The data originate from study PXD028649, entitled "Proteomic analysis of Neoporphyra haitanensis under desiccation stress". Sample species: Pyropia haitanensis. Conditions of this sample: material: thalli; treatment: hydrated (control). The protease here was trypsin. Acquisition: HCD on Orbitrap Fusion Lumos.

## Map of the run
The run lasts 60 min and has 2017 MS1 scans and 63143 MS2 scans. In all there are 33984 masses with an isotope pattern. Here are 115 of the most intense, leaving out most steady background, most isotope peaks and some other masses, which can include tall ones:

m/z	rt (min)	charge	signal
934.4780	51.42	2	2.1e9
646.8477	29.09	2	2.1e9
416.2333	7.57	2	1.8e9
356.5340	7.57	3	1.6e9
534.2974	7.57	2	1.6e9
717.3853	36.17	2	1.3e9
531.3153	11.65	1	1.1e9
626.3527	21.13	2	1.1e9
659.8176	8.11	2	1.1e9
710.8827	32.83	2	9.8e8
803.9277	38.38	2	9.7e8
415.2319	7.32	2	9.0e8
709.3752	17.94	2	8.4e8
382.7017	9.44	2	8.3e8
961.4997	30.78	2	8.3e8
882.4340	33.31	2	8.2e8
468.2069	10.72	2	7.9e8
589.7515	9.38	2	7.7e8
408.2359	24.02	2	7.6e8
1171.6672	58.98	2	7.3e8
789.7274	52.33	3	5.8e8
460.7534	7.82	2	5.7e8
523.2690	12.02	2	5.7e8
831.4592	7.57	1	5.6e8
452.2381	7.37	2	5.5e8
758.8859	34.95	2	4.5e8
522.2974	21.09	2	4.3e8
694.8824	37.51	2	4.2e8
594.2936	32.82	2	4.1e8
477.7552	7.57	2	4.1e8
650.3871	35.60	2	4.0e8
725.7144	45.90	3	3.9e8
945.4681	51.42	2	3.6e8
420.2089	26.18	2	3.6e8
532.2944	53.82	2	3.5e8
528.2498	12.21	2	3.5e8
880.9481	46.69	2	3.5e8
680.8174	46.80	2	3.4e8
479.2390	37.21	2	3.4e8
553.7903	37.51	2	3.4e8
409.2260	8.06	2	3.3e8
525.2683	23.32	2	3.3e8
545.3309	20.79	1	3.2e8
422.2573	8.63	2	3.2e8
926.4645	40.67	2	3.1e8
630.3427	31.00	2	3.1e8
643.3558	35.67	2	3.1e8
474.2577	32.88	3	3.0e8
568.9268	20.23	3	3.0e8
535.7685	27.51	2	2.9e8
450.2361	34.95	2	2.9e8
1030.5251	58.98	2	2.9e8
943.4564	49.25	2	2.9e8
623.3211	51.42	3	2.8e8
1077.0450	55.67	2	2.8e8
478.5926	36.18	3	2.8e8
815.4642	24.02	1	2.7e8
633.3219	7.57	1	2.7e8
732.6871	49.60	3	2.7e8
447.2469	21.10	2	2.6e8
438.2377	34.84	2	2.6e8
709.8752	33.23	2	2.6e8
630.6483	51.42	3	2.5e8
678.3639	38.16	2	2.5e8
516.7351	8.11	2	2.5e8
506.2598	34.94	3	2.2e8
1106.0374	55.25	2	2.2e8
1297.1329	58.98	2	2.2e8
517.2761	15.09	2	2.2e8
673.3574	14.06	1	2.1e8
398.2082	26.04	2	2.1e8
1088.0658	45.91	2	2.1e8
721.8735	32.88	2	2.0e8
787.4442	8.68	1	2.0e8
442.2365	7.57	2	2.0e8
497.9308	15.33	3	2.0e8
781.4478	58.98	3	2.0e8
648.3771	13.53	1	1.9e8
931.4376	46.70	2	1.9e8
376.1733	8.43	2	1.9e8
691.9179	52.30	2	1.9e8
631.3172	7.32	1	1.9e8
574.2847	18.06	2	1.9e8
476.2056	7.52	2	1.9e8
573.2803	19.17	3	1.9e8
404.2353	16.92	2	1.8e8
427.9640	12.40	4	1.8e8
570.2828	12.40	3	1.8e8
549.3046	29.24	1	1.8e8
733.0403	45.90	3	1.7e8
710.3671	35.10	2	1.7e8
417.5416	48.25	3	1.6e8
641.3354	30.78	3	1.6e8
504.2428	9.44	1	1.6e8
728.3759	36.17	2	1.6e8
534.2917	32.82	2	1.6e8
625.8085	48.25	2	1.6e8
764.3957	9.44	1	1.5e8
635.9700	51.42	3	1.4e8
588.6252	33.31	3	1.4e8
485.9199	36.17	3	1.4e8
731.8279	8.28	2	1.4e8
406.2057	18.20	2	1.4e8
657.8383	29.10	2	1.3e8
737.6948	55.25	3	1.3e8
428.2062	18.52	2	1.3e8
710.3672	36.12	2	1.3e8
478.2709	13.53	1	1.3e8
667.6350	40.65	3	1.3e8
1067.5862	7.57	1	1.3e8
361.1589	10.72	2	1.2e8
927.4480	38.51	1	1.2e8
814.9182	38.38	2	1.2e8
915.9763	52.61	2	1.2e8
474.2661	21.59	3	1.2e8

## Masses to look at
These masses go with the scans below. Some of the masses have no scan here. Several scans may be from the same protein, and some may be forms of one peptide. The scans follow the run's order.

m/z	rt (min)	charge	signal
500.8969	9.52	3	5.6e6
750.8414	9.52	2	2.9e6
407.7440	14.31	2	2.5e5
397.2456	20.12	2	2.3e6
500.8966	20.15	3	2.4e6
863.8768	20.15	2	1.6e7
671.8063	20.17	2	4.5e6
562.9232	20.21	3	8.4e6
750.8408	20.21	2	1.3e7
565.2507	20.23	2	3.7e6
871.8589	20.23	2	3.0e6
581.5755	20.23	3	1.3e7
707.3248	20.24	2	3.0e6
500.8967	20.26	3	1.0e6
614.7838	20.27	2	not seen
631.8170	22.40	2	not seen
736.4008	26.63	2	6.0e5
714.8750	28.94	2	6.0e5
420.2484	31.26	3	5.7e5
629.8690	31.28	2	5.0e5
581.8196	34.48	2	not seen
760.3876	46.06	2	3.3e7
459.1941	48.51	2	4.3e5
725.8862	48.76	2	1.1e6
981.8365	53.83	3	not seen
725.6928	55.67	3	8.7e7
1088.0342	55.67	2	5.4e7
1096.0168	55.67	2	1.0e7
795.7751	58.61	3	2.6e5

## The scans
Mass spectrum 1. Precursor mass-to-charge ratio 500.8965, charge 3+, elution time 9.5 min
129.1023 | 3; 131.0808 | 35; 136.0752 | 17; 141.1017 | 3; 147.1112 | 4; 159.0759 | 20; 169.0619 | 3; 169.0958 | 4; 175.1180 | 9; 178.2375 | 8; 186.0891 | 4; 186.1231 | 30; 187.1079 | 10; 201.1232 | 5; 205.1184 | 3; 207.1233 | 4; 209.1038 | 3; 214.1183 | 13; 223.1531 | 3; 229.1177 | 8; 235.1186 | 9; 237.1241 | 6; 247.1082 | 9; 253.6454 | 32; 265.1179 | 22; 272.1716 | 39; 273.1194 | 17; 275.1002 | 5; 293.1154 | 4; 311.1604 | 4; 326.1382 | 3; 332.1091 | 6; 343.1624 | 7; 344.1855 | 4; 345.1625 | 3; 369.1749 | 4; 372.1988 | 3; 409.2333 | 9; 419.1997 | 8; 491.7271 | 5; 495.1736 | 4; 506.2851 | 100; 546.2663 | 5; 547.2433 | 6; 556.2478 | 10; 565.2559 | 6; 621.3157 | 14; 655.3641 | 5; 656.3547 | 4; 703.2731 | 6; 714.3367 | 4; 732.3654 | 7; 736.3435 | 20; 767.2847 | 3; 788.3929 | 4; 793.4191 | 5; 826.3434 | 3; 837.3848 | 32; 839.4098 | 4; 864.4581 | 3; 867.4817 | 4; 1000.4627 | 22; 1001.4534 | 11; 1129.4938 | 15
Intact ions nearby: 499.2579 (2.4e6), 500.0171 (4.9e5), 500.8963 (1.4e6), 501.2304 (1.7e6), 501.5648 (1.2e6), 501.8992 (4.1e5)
Assignment: SANVEYTDDPHPR
Reliability: almost certain
Fragment annotation: 131.0808: a2, 136.0752: immonium Y, 159.0759: b2, 175.1180: y1, 186.0891: internal-AN, 186.1231: internal-NV-CO, 201.1232: internal-VE-CO, 205.1184: y3^2, 207.1233: internal-PH-CO, 214.1183: internal-NV, 229.1177: internal-VE, 235.1186: internal-PH, 237.1241: internal-YT-CO, 247.1082: internal-YT-H2O, 253.6454: y4^2, 265.1179: internal-YT, 272.1716: y2, 273.1194: b3, 293.1154: internal-EY, 311.1604: y5^2, 332.1091: internal-TDD, 343.1624: internal-NVE, 409.2333: y3, 419.1997: y7^2, 491.7271: y8-H2O^2, 495.1736: internal-YTDD, 506.2851: y4, 556.2478: y9-H2O^2, 565.2559: y9^2, 621.3157: y5, 736.3435: y6, 837.3848: y7, 1000.4627: y8, 1129.4938: y9

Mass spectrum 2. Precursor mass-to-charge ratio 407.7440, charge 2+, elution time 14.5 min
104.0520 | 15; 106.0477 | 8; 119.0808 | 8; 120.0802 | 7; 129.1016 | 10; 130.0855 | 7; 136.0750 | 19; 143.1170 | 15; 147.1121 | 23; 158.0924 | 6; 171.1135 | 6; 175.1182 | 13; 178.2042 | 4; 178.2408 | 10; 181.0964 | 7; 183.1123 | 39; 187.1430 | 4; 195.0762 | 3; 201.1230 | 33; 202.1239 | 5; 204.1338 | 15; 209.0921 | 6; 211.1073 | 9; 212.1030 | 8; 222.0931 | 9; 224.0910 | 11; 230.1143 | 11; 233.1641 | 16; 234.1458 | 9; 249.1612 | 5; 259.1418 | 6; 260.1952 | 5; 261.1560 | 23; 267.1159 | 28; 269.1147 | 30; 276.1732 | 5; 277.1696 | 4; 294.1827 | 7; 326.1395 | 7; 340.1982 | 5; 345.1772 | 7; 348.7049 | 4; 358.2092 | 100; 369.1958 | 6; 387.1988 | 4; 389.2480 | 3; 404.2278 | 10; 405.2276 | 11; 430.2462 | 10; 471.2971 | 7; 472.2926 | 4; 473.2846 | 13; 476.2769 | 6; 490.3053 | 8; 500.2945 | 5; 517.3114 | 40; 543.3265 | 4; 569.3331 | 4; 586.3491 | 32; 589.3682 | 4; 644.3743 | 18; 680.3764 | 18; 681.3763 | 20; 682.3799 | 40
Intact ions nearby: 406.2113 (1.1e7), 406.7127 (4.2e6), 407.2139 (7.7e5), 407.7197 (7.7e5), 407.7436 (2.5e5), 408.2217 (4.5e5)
Assignment: unassigned

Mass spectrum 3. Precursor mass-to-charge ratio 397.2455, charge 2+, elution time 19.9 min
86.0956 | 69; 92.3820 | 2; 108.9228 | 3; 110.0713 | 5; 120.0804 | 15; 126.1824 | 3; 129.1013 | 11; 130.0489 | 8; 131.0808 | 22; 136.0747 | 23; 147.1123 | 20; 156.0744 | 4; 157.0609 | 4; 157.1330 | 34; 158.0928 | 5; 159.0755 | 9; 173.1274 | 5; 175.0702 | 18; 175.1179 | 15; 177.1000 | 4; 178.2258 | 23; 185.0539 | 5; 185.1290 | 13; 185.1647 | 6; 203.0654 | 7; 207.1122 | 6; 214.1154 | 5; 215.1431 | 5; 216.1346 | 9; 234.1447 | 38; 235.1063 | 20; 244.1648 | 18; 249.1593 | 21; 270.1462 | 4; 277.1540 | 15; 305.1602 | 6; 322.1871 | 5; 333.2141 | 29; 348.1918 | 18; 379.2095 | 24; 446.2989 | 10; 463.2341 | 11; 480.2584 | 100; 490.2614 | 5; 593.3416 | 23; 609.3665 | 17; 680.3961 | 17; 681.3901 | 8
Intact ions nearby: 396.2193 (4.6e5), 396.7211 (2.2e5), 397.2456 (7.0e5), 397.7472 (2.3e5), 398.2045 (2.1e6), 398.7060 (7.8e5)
Assignment: LAYIVSK
Reliability: almost certain
Fragment annotation: 86.0956: immonium L/I, 129.1013: y1-H2O, 136.0747: immonium Y, 147.1123: y1, 157.1330: a2, 185.1290: b2, 207.1122: internal-AY-CO, 215.1431: y4-NH3^2, 216.1346: y2-H2O, 234.1447: y2, 235.1063: internal-AY, 249.1593: internal-YI-CO, 277.1540: internal-YI, 333.2141: y3, 348.1918: b3, 446.2989: y4, 609.3665: y5, 680.3961: y6

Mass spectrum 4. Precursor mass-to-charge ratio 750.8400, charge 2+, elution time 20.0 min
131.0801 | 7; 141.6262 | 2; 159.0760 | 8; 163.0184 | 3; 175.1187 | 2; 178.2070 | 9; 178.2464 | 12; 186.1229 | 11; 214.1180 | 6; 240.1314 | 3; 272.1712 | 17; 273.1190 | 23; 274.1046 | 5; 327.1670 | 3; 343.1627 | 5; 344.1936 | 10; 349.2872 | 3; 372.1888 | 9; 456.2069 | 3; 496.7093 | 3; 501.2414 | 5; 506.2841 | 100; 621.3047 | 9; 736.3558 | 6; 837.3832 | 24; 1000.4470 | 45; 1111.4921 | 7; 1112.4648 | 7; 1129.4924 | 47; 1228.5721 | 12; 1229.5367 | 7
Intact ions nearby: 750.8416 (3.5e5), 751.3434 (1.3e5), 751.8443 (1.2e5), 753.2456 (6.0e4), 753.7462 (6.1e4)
The same neutral mass as scan 1, in a different charge state, but 11 min later. Shared peaks include that scan's b3, y1, y2, y4, y5, y7, y8 and y9.
Assignment: SANVEYTDDPHPR
Reliability: almost certain
Fragment annotation: 131.0801: a2, 159.0760: b2, 175.1187: y1, 186.1229: internal-NV-CO, 214.1180: internal-NV, 272.1712: y2, 273.1190: b3, 343.1627: internal-NVE, 344.1936: a4, 372.1888: b4, 506.2841: y4, 621.3047: y5, 837.3832: y7, 1000.4470: y8, 1112.4648: y9-NH3, 1129.4924: y9

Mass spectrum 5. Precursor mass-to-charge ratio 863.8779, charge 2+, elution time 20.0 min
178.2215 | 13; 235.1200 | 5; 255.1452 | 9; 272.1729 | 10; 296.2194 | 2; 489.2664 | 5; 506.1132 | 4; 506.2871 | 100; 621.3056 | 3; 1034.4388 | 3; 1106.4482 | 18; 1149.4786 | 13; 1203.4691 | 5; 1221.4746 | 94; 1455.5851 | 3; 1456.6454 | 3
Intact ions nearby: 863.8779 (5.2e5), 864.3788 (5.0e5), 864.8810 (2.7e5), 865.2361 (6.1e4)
Assignment: GFSANVEYTDDPHPR and a sodium ion in place of a proton (+21.982 Da), position not fixed by the fragments
Reliability: about even
Fragment annotation: 235.1200: internal-PH, 255.1452: y2-NH3, 272.1729: y2, 506.2871: y4, 1106.4482: b10, 1203.4691: b11-H2O, 1221.4746: b11, 1455.5851: b13

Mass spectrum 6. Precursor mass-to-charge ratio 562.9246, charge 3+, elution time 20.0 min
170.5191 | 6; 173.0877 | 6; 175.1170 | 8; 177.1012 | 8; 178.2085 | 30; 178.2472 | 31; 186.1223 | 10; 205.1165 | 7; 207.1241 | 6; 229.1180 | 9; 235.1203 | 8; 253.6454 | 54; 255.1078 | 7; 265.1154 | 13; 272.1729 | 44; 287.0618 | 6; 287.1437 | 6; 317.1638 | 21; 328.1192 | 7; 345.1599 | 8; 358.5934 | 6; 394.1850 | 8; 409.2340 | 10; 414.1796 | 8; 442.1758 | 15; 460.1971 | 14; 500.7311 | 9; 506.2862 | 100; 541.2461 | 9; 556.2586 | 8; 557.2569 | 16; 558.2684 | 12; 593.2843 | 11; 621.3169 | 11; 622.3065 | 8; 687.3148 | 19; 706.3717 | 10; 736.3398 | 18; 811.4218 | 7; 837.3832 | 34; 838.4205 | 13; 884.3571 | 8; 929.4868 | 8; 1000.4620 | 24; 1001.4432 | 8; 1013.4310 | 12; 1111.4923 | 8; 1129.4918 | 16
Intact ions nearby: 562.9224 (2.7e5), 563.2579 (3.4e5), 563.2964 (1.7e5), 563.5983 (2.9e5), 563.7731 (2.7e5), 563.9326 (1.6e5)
Against scan 1, the neutral mass is about 186.08 Da heavier. Recurring here: scan 1's y3^2, y4, y4^2, y5, y6, y7, y8 and y9. Moved by the same mass: scan 1's b2 to 345.1599 (b4 here).
Assignment: GFS(-18.01)ANVEYTDDPHPR
Reliability: more likely than not
Fragment annotation: 175.1170: y1, 177.1012: a2, 205.1165: y3^2, 207.1241: internal-PH-CO, 229.1180: internal-VE, 235.1203: internal-PH, 253.6454: y4^2, 255.1078: internal-S(-18.01)AN, 272.1729: y2, 317.1638: a4, 345.1599: b4, 409.2340: y3, 442.1758: b5-NH3, 500.7311: y8^2, 506.2862: y4, 541.2461: b6-NH3, 557.2569: precursor-NH3^3, 558.2684: b6, 621.3169: y5, 687.3148: b7, 736.3398: y6, 837.3832: y7, 1000.4620: y8, 1111.4923: y9-H2O, 1129.4918: y9

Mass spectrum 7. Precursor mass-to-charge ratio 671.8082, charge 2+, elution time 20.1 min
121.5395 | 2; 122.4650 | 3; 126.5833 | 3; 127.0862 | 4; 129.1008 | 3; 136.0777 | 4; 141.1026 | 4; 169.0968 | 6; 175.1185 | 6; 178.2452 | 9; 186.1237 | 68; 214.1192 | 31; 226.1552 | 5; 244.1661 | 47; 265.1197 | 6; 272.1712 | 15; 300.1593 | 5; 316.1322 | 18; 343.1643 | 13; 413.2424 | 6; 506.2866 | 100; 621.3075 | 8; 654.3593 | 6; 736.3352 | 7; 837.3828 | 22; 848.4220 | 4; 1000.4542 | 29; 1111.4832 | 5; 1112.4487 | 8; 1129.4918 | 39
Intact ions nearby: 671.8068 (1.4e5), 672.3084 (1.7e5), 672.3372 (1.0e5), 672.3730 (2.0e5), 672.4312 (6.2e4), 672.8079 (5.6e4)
Compared with scan 4, the neutral mass is about 158.06 Da lighter. The peaks in common include scan 4's y1, y2, y4, y5, y7, y8 and y9. Moved by the same mass: scan 4's b4 to 214.1192 (b2 here).
Assignment: NVEYTDDPHPR
Reliability: almost certain
Fragment annotation: 136.0777: immonium Y, 175.1185: y1, 186.1237: a2, 214.1192: b2, 265.1197: internal-YT, 272.1712: y2, 343.1643: b3, 506.2866: y4, 621.3075: y5, 736.3352: y6, 837.3828: y7, 1000.4542: y8, 1111.4832: y9-H2O, 1112.4487: y9-NH3, 1129.4918: y9

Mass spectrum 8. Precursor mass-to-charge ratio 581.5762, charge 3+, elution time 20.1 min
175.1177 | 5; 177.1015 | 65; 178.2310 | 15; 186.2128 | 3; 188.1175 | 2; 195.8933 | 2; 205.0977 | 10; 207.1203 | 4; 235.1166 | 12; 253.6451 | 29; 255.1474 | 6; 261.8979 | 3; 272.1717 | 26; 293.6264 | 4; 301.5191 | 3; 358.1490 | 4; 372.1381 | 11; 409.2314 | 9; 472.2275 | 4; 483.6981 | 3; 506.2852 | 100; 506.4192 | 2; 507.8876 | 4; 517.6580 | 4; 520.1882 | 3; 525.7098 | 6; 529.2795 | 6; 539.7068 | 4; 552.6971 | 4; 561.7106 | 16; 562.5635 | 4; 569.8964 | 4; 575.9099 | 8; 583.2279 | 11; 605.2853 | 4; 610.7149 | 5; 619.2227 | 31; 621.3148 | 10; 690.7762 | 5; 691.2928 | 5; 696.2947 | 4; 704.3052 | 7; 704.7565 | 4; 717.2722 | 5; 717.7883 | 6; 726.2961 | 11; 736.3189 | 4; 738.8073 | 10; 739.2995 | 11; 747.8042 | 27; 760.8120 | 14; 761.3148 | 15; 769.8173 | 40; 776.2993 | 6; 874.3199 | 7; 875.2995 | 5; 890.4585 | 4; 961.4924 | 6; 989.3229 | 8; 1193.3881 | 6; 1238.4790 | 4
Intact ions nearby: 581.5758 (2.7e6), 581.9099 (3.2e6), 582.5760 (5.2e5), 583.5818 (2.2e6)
Against scan 1, the neutral mass is about 242.04 Da heavier. Shared peaks include scan 1's y1, y2, y3, y4, y4^2 and y5.
Assignment: GFSANVEYTDDPHPR, carrying a calcium ion in place of two protons (+37.947 Da) at an undetermined site
Reliability: highly likely
Fragment annotation: 175.1177: y1, 177.1015: a2, 205.0977: b2, 253.6451: y4^2, 255.1474: y2-NH3, 272.1717: y2, 409.2314: y3, 506.2852: y4, 562.5635: y14^3, 621.3148: y5, 690.7762: y11^2, 717.7883: y12-NH3^2, 726.2961: y12^2, 760.8120: y13-H2O^2, 761.3148: y13-H2O^2+i, 769.8173: y13^2, 776.2993: b14-NH3^2

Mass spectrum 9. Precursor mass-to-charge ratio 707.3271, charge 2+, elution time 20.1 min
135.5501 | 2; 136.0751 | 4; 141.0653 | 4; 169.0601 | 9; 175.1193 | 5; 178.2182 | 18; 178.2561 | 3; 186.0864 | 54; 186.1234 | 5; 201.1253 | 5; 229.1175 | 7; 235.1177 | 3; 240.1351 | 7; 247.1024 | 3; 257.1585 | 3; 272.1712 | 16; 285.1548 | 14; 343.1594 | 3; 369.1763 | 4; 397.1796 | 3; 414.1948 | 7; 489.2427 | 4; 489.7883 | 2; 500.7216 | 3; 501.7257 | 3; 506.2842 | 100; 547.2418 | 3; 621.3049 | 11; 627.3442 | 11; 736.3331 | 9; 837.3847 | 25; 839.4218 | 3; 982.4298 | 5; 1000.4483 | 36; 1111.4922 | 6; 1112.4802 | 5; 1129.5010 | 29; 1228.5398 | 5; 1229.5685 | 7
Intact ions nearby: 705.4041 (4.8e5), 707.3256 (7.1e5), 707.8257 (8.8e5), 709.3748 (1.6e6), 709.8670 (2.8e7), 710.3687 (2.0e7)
Relative to scan 7, the neutral mass is about 71.04 Da heavier. Shared peaks include scan 7's y1, y2, y4, y5, y6, y7, y8 and y9. Shifted by that mass: that scan's b2 to 285.1548 (b3 here), b3 to 414.1948 (b4 here).
Assignment: ANVEYTDDPHPR
Reliability: almost certain
Fragment annotation: 136.0751: immonium Y, 169.0601: b2-NH3, 175.1193: y1, 186.0864: b2, 229.1175: internal-VE, 235.1177: internal-PH, 257.1585: a3, 272.1712: y2, 285.1548: b3, 343.1594: internal-NVE, 397.1796: b4-NH3, 414.1948: b4, 500.7216: y8^2, 506.2842: y4, 621.3049: y5, 736.3331: y6, 837.3847: y7, 982.4298: y8-H2O, 1000.4483: y8, 1111.4922: y9-H2O, 1112.4802: y9-NH3, 1129.5010: y9, 1228.5398: y10

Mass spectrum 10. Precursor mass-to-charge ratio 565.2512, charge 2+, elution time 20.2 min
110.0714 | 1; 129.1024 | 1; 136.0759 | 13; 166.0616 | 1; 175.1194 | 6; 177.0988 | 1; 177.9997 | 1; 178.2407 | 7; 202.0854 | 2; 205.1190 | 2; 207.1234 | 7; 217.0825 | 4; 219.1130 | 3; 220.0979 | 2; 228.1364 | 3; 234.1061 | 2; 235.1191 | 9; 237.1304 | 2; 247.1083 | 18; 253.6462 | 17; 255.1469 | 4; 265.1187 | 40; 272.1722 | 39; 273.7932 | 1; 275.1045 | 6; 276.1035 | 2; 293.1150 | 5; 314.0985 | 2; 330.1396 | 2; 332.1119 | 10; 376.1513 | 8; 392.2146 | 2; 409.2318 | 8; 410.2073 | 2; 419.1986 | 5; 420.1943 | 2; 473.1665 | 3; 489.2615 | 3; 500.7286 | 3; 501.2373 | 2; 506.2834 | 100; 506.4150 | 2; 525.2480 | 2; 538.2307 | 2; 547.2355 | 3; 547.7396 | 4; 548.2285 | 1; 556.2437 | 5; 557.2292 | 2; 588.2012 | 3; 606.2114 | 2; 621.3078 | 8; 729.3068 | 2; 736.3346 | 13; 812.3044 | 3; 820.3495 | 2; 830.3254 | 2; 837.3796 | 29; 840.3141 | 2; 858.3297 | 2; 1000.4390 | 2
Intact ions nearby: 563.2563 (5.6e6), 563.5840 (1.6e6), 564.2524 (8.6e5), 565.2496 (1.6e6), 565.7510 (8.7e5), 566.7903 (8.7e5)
Relative to scan 7, this peptide measures about 213.11 Da lighter. Shared peaks include that scan's y1, y2, y4, y5, y6, y7 and y8.
Assignment: EYTDDPHPR
Reliability: almost certain
Fragment annotation: 110.0714: immonium H, 136.0759: immonium Y, 175.1194: y1, 207.1234: internal-PH-CO, 217.0825: internal-TD, 235.1191: internal-PH, 253.6462: y4^2, 255.1469: y2-NH3, 265.1187: a2, 272.1722: y2, 275.1045: b2-H2O, 293.1150: b2, 314.0985: internal-TDD-H2O, 332.1119: internal-TDD, 376.1513: b3-H2O, 409.2318: y3, 419.1986: y7^2, 489.2615: y4-NH3, 500.7286: y8^2, 506.2834: y4, 556.2437: precursor-H2O^2, 606.2114: b5-H2O, 621.3078: y5, 736.3346: y6, 820.3495: y7-NH3, 837.3796: y7, 840.3141: b7-H2O, 858.3297: b7, 1000.4390: y8

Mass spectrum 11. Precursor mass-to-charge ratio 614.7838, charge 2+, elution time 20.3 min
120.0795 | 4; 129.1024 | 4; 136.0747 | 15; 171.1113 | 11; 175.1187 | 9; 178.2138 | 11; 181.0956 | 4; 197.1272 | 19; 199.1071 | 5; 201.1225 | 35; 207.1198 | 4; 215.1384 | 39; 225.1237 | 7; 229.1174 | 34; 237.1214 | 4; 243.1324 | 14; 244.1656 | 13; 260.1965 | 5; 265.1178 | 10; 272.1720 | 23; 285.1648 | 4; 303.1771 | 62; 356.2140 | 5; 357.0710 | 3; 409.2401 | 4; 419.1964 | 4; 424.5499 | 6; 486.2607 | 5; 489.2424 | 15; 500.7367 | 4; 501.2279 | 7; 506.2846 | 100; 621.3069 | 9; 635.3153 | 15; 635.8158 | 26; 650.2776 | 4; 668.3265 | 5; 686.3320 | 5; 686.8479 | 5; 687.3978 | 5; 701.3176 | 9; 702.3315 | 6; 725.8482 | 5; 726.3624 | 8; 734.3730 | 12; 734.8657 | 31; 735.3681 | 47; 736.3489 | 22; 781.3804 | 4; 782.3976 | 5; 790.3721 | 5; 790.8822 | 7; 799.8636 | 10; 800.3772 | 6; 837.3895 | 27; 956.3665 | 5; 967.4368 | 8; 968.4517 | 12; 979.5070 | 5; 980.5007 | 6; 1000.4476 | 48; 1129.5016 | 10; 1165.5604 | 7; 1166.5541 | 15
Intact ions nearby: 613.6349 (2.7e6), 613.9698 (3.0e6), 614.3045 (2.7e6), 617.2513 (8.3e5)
Relative to scan 10, the neutral mass is about 99.07 Da heavier. Recurring here: scan 10's y2, y4, y5, y6, y7, y7^2, y8 and y8^2.
Assignment: VEYTDDPHPR
Reliability: almost certain
Fragment annotation: 136.0747: immonium Y, 175.1187: y1, 201.1225: a2, 229.1174: b2, 272.1720: y2, 419.1964: y7^2, 500.7367: y8^2, 506.2846: y4, 621.3069: y5, 736.3489: y6, 837.3895: y7, 1000.4476: y8, 1129.5016: y9

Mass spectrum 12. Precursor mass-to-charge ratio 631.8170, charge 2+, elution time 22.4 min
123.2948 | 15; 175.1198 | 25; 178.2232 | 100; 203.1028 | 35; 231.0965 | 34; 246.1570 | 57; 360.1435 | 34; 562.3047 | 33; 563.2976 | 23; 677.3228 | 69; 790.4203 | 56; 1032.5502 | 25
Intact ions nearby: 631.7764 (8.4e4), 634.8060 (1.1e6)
Assignment: TEELLDATTNR
Reliability: almost certain
Fragment annotation: 175.1198: y1, 203.1028: a2, 231.0965: b2, 360.1435: b3, 562.3047: y5, 677.3228: y6, 790.4203: y7, 1032.5502: y9

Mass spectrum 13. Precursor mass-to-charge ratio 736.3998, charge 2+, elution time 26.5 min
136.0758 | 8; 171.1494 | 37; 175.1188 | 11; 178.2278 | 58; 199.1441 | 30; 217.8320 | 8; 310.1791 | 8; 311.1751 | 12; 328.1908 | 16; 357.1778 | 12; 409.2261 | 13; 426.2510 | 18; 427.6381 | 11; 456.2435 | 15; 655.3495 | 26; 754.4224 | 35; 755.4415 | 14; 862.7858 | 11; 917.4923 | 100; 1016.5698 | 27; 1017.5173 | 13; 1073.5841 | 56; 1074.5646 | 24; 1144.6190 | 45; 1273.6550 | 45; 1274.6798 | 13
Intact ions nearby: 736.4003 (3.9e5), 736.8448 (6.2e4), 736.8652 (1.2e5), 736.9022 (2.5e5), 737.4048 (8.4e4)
Assignment: VVEAGVYVQTPGPR
Reliability: almost certain
Fragment annotation: 136.0758: immonium Y, 171.1494: a2, 175.1188: y1, 199.1441: b2, 310.1791: b3-H2O, 328.1908: b3, 357.1778: internal-VEAG, 409.2261: y4-NH3, 426.2510: y4, 456.2435: b5, 655.3495: y6, 754.4224: y7, 917.4923: y8, 1016.5698: y9, 1073.5841: y10, 1144.6190: y11, 1273.6550: y12

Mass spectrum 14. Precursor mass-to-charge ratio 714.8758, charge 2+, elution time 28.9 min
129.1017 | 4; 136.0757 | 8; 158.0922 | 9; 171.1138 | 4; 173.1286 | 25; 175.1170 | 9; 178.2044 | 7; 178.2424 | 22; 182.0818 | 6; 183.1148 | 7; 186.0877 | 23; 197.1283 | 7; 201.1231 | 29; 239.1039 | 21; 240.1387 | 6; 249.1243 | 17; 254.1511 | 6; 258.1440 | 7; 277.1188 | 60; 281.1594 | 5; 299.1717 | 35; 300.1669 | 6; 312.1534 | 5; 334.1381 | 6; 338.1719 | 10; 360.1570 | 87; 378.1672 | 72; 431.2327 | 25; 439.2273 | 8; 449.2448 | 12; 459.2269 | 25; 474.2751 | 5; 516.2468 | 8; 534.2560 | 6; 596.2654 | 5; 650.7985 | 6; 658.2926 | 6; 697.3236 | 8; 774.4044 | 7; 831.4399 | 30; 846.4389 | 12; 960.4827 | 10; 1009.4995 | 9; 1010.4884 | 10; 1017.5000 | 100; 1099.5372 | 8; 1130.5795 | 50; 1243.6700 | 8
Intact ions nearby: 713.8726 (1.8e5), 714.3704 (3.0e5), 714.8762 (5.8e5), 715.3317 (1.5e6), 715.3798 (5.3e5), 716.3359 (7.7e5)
Assignment: unassigned

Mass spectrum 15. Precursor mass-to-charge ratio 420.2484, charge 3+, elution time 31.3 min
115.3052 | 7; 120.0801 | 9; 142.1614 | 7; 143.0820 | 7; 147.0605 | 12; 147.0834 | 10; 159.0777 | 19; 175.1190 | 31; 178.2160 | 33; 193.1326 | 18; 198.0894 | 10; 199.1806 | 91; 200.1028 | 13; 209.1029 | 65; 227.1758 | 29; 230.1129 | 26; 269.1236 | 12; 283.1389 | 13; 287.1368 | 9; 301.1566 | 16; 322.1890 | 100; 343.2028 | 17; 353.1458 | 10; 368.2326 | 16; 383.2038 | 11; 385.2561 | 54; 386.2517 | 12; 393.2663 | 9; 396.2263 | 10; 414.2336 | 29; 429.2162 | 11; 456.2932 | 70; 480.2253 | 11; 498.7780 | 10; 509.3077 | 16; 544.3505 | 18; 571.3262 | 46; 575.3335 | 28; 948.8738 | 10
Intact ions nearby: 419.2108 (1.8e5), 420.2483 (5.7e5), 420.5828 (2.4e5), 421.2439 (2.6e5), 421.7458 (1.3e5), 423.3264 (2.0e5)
Assignment: AHIVPGLDAPLR
Reliability: almost certain
Fragment annotation: 175.1190: y1, 193.1326: y3^2, 209.1029: b2, 322.1890: b3, 368.2326: y3-NH3, 385.2561: y3, 456.2932: y4, 571.3262: y5, 575.3335: b6

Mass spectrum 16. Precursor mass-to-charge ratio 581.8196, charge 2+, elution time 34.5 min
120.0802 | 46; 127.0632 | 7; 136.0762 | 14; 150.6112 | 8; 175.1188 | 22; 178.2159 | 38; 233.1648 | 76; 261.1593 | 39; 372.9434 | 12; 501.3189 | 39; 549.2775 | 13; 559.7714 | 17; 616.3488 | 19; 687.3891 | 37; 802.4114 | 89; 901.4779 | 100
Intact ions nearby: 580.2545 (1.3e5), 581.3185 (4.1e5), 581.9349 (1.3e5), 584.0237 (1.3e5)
Assignment: FLVDADGAVVR selected as M+1
Reliability: almost certain
Fragment annotation: 120.0802: immonium F, 175.1188: y1, 233.1648: a2, 261.1593: b2, 501.3189: y5, 616.3488: y6, 687.3891: y7, 802.4114: y8, 901.4779: y9

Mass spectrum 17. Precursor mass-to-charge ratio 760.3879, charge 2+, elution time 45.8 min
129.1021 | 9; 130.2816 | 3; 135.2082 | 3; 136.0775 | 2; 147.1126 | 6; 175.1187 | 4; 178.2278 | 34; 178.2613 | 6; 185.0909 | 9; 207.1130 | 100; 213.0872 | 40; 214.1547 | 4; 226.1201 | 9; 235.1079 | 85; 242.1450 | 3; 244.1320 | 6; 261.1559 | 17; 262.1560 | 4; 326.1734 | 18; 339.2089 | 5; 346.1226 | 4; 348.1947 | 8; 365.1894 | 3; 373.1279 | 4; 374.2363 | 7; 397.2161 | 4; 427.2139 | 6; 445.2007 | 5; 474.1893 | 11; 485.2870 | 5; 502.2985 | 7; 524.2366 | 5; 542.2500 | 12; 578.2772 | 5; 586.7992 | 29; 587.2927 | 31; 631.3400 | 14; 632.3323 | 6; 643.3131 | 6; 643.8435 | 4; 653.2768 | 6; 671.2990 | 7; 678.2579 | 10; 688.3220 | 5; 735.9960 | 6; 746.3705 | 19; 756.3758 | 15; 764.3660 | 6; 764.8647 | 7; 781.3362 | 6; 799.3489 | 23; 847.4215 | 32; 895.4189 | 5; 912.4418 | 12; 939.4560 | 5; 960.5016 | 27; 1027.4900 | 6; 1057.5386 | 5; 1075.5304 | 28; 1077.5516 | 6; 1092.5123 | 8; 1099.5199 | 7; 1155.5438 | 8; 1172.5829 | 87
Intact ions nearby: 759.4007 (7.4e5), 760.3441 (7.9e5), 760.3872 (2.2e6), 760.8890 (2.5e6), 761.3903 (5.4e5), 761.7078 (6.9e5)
Assignment: SFLPDLTDEQINK
Reliability: almost certain
Fragment annotation: 129.1021: y1-H2O, 147.1126: y1, 185.0909: internal-PD-CO, 207.1130: a2, 213.0872: internal-PD, 235.1079: b2, 244.1320: y2-NH3, 261.1559: y2, 326.1734: internal-LPD, 346.1226: internal-TDE, 348.1947: b3, 374.2363: y3, 502.2985: y4, 542.2500: internal-PDLTD, 578.2772: y10-NH3^2, 586.7992: y10^2, 631.3400: y5, 746.3705: y6, 847.4215: y7, 960.5016: y8, 1075.5304: y9, 1155.5438: y10-NH3, 1172.5829: y10

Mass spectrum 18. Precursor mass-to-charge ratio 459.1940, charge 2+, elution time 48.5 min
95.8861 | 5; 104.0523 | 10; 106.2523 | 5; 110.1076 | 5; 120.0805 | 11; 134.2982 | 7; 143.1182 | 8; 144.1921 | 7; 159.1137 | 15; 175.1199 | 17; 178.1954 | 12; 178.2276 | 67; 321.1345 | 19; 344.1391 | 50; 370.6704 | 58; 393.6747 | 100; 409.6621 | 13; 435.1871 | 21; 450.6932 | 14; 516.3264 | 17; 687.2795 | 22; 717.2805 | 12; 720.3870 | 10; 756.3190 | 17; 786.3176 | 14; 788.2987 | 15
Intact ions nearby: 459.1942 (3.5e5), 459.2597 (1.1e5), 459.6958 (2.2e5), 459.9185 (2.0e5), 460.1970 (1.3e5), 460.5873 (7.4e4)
Assignment: not identified

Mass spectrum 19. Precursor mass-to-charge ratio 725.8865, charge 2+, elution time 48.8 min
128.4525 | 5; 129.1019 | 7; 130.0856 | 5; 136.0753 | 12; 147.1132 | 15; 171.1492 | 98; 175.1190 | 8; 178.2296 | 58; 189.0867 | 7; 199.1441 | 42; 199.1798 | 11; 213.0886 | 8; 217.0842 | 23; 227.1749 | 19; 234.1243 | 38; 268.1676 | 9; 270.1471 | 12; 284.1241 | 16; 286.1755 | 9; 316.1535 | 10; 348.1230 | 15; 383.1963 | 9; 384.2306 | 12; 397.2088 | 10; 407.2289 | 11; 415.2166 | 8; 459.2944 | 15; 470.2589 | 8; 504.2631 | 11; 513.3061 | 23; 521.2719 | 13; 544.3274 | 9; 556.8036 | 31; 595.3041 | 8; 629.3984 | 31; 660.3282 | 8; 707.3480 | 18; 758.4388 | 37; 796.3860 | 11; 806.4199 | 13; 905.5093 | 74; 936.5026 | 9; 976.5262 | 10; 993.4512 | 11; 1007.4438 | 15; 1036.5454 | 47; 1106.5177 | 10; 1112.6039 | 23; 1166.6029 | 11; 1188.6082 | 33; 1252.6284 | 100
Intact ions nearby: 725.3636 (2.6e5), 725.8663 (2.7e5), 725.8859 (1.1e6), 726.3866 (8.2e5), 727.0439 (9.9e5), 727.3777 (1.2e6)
Assignment: VVSEMFEGLNVVK
Reliability: almost certain
Fragment annotation: 129.1019: y1-H2O, 130.0856: y1-NH3, 147.1132: y1, 171.1492: a2, 189.0867: internal-SE-CO, 199.1441: b2, 217.0842: internal-SE, 268.1676: b3-H2O, 286.1755: b3, 348.1230: internal-SEM, 397.2088: b4-H2O, 415.2166: b4, 459.2944: y4, 629.3984: y6, 758.4388: y7, 905.5093: y8, 1036.5454: y9, 1106.5177: b10, 1252.6284: y11

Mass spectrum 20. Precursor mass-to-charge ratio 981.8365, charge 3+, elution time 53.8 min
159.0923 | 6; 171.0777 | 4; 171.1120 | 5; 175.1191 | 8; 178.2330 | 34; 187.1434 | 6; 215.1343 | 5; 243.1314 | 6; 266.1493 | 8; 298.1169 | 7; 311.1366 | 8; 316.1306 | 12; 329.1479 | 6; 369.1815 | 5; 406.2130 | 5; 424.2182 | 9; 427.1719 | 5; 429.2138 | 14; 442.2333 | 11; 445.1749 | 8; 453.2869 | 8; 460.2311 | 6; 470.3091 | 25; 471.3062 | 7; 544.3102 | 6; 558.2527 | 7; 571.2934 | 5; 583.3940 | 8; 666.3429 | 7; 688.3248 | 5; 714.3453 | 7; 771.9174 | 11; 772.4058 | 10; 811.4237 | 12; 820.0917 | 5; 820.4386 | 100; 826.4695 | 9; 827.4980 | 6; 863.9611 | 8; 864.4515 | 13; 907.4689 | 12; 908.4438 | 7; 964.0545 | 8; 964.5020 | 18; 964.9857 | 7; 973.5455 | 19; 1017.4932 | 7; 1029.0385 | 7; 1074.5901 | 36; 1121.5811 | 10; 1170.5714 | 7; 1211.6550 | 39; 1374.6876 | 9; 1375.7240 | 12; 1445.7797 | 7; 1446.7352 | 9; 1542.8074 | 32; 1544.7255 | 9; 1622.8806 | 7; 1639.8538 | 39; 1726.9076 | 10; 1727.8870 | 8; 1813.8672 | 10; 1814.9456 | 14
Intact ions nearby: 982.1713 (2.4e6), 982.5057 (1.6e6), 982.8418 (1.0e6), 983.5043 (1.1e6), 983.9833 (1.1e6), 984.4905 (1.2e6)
Assignment: IGSTTLEWEISSPPAYHTFNEIPVVR
Reliability: almost certain
Fragment annotation: 159.0923: immonium W, 171.1120: b2, 175.1191: y1, 266.1493: internal-PPA, 298.1169: internal-EW-H2O, 316.1306: internal-EW, 429.2138: internal-LEW, 442.2333: b5-H2O, 445.1749: internal-EWE, 453.2869: y4-NH3, 460.2311: b5, 470.3091: y4, 558.2527: internal-LEWE, 583.3940: y5, 771.9174: y13^2, 811.4237: y14-H2O^2, 820.4386: y14^2, 826.4695: y7, 863.9611: y15^2, 907.4689: y16^2, 973.5455: y8, 1017.4932: b9, 1074.5901: y9, 1121.5811: y19^2, 1211.6550: y10, 1445.7797: y12, 1542.8074: y13, 1639.8538: y14, 1726.9076: y15

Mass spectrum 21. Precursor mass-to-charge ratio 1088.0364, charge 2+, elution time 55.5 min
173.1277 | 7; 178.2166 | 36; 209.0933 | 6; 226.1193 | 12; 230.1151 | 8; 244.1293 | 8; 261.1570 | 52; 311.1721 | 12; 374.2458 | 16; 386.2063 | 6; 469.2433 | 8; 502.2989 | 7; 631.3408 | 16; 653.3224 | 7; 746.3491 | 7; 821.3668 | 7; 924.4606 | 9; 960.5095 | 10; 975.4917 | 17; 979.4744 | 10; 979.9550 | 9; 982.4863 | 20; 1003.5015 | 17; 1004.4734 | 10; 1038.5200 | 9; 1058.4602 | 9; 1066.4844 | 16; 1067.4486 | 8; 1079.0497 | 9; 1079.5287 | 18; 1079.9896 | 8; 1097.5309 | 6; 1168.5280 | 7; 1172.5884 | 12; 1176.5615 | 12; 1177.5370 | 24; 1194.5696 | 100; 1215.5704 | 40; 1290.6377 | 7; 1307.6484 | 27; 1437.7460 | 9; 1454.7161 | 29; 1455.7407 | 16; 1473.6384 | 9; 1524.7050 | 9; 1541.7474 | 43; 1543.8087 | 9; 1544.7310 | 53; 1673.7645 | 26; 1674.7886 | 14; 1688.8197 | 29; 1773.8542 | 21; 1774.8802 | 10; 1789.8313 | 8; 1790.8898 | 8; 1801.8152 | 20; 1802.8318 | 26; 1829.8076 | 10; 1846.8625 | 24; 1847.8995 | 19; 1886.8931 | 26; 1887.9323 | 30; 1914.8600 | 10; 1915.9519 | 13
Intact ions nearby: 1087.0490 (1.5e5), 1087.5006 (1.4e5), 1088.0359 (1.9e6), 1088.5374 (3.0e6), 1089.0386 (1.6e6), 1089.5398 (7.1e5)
Against scan 17, this peptide measures about 655.30 Da heavier. Recurring here: scan 17's y2, y3, y4, y5 and y8.
Assignment: VTQGTFSFLPDLTDEQINK plus a sodium ion in place of a proton (+21.982 Da), site not determined
Reliability: highly likely
Fragment annotation: 173.1277: a2, 230.1151: internal-TQ, 244.1293: y2-NH3, 261.1570: y2, 311.1721: b3-H2O, 374.2458: y3, 386.2063: b4, 469.2433: b5-H2O, 502.2989: y4, 631.3408: y5, 960.5095: y8, 979.4744: y17-NH3^2, 1079.5287: precursor-NH3^2, 1176.5615: y10-H2O, 1177.5370: y10-NH3, 1194.5696: y10, 1215.5704: b11, 1290.6377: y11-NH3, 1307.6484: y11, 1454.7161: y12, 1524.7050: y13-NH3, 1541.7474: y13, 1544.7310: b14, 1673.7645: b15, 1688.8197: y14, 1801.8152: b16, 1802.8318: b16+i, 1846.8625: y16

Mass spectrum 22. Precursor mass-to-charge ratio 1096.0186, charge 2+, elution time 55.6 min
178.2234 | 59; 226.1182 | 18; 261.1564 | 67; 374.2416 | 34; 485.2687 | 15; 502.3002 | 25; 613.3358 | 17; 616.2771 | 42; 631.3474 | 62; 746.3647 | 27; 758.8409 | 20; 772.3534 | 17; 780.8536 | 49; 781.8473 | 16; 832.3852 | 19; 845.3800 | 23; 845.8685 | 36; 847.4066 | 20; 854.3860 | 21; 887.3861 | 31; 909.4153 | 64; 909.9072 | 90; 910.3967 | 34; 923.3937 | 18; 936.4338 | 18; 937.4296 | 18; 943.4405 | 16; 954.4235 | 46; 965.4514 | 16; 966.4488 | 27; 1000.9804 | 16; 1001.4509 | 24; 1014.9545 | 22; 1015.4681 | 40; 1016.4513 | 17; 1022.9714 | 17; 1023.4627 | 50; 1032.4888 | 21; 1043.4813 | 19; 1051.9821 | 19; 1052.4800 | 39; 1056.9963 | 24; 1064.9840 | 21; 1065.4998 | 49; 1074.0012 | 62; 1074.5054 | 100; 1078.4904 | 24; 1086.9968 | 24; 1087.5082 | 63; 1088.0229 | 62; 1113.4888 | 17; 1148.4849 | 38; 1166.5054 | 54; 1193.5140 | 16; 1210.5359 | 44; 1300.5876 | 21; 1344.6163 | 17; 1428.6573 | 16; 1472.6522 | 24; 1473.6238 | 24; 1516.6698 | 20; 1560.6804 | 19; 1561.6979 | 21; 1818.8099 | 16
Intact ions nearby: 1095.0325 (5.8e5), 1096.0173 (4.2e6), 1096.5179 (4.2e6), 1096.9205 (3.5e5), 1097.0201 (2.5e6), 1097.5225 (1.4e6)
Assignment: VTQGTFSFLPDLTDEQINK and a calcium ion in place of two protons (+37.947 Da), position not fixed by the fragments
Reliability: about even
Fragment annotation: 261.1564: y2, 374.2416: y3, 485.2687: y4-NH3, 502.3002: y4, 613.3358: y5-H2O, 631.3474: y5, 746.3647: y6, 847.4066: y7, 1086.9968: precursor-H2O^2, 1087.5082: precursor-NH3^2, 1113.4888: y9, 1193.5140: y10-NH3, 1210.5359: y10, 1344.6163: b12, 1428.6573: b13-NH3, 1560.6804: b14

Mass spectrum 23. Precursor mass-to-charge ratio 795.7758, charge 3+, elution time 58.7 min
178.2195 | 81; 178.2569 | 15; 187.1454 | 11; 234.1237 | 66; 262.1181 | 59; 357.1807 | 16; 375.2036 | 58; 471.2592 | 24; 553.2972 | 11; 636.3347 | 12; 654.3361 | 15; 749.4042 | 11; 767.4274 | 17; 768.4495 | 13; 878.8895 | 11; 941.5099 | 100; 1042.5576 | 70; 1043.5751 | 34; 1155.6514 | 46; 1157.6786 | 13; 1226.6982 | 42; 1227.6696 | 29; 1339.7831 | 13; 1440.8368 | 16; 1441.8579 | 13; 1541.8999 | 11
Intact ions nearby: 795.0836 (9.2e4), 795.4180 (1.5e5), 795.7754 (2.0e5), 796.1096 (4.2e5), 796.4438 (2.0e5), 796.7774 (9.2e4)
Assignment: NFIPSATLTTLAITPENEALLR
Reliability: highly likely
Fragment annotation: 234.1237: a2, 262.1181: b2, 357.1807: internal-PSAT, 375.2036: b3, 471.2592: y8^2, 941.5099: y8, 1042.5576: y9, 1155.6514: y10, 1226.6982: y11, 1339.7831: y12, 1440.8368: y13

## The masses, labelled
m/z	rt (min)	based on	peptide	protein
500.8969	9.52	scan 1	SANVEYTDDPHPR	rbcS
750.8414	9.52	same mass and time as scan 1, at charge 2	SANVEYTDDPHPR	rbcS
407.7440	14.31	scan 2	unknown	-
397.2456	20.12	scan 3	LAYIVSK	rbcS
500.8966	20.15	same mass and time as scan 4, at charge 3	SANVEYTDDPHPR	rbcS
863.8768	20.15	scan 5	GFSANVEYTDDPHPR and a sodium ion in place of a proton (+21.982 Da), position not fixed by the fragments (only a guess)	rbcS, if the peptide is right
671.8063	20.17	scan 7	NVEYTDDPHPR	rbcS
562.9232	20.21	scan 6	GFS(-18.01)ANVEYTDDPHPR (uncertain)	rbcS, if the peptide is right
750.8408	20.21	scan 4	SANVEYTDDPHPR	rbcS
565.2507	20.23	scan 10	EYTDDPHPR	rbcS
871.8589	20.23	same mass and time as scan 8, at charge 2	GFSANVEYTDDPHPR, carrying a calcium ion in place of two protons (+37.947 Da) at an undetermined site	rbcS
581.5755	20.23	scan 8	GFSANVEYTDDPHPR + a calcium ion in place of two protons (+37.947 Da) (site open)	rbcS
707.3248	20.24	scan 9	ANVEYTDDPHPR	rbcS
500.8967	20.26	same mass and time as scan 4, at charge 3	SANVEYTDDPHPR	rbcS
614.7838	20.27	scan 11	VEYTDDPHPR	rbcS
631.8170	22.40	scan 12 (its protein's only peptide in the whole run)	TEELLDATTNR	ycf61 (rests on one peptide)
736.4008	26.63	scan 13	VVEAGVYVQTPGPR	Uncharacterized protein (A0ACC3CF38)
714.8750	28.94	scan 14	unknown	-
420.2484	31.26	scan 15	AHIVPGLDAPLR	Uncharacterized protein (A0ACC3CF38)
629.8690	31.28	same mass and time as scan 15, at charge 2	AHIVPGLDAPLR	Uncharacterized protein (A0ACC3CF38)
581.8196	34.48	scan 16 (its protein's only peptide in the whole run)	FLVDADGAVVR selected as M+1	Glutathione peroxidase (K7XE32) (rests on one peptide)
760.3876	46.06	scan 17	SFLPDLTDEQINK	rbcS
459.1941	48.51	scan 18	unknown	-
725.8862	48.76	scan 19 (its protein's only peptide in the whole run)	VVSEMFEGLNVVK	Uncharacterized protein (A0ACC3CHV2) (rests on one peptide)
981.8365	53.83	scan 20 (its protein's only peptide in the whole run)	IGSTTLEWEISSPPAYHTFNEIPVVR	cox1 (rests on one peptide)
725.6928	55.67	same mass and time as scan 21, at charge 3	VTQGTFSFLPDLTDEQINK + a sodium ion in place of a proton (+21.982 Da) (site open)	rbcS
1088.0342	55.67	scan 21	VTQGTFSFLPDLTDEQINK and a sodium ion in place of a proton (+21.982 Da), position not fixed by the fragments	rbcS
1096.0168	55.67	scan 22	VTQGTFSFLPDLTDEQINK with a calcium ion in place of two protons (+37.947 Da) (unlocalised) (only a guess)	rbcS, if the peptide is right
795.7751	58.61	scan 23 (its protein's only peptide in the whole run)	NFIPSATLTTLAITPENEALLR	Uncharacterized protein (A0ACC3BKC3) (rests on one peptide)

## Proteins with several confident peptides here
- Scans 1, 3, 4, 7, 8, 9, 10, 11, 17 and 21: 9 peptides of Ribulose bisphosphate carboxylase small subunit (rbcS, Q760R4, Pyropia haitanensis). These scans cover residues 3-21 and 23-44 of its 138 residues. Scans 5, 6 and 22 may belong here too.
- Scans 13 and 15: 2 peptides of Uncharacterized protein (I4F81_010875, A0ACC3CF38, Pyropia yezoensis). These scans cover residues 306-317 and 349-362 of its 459 residues.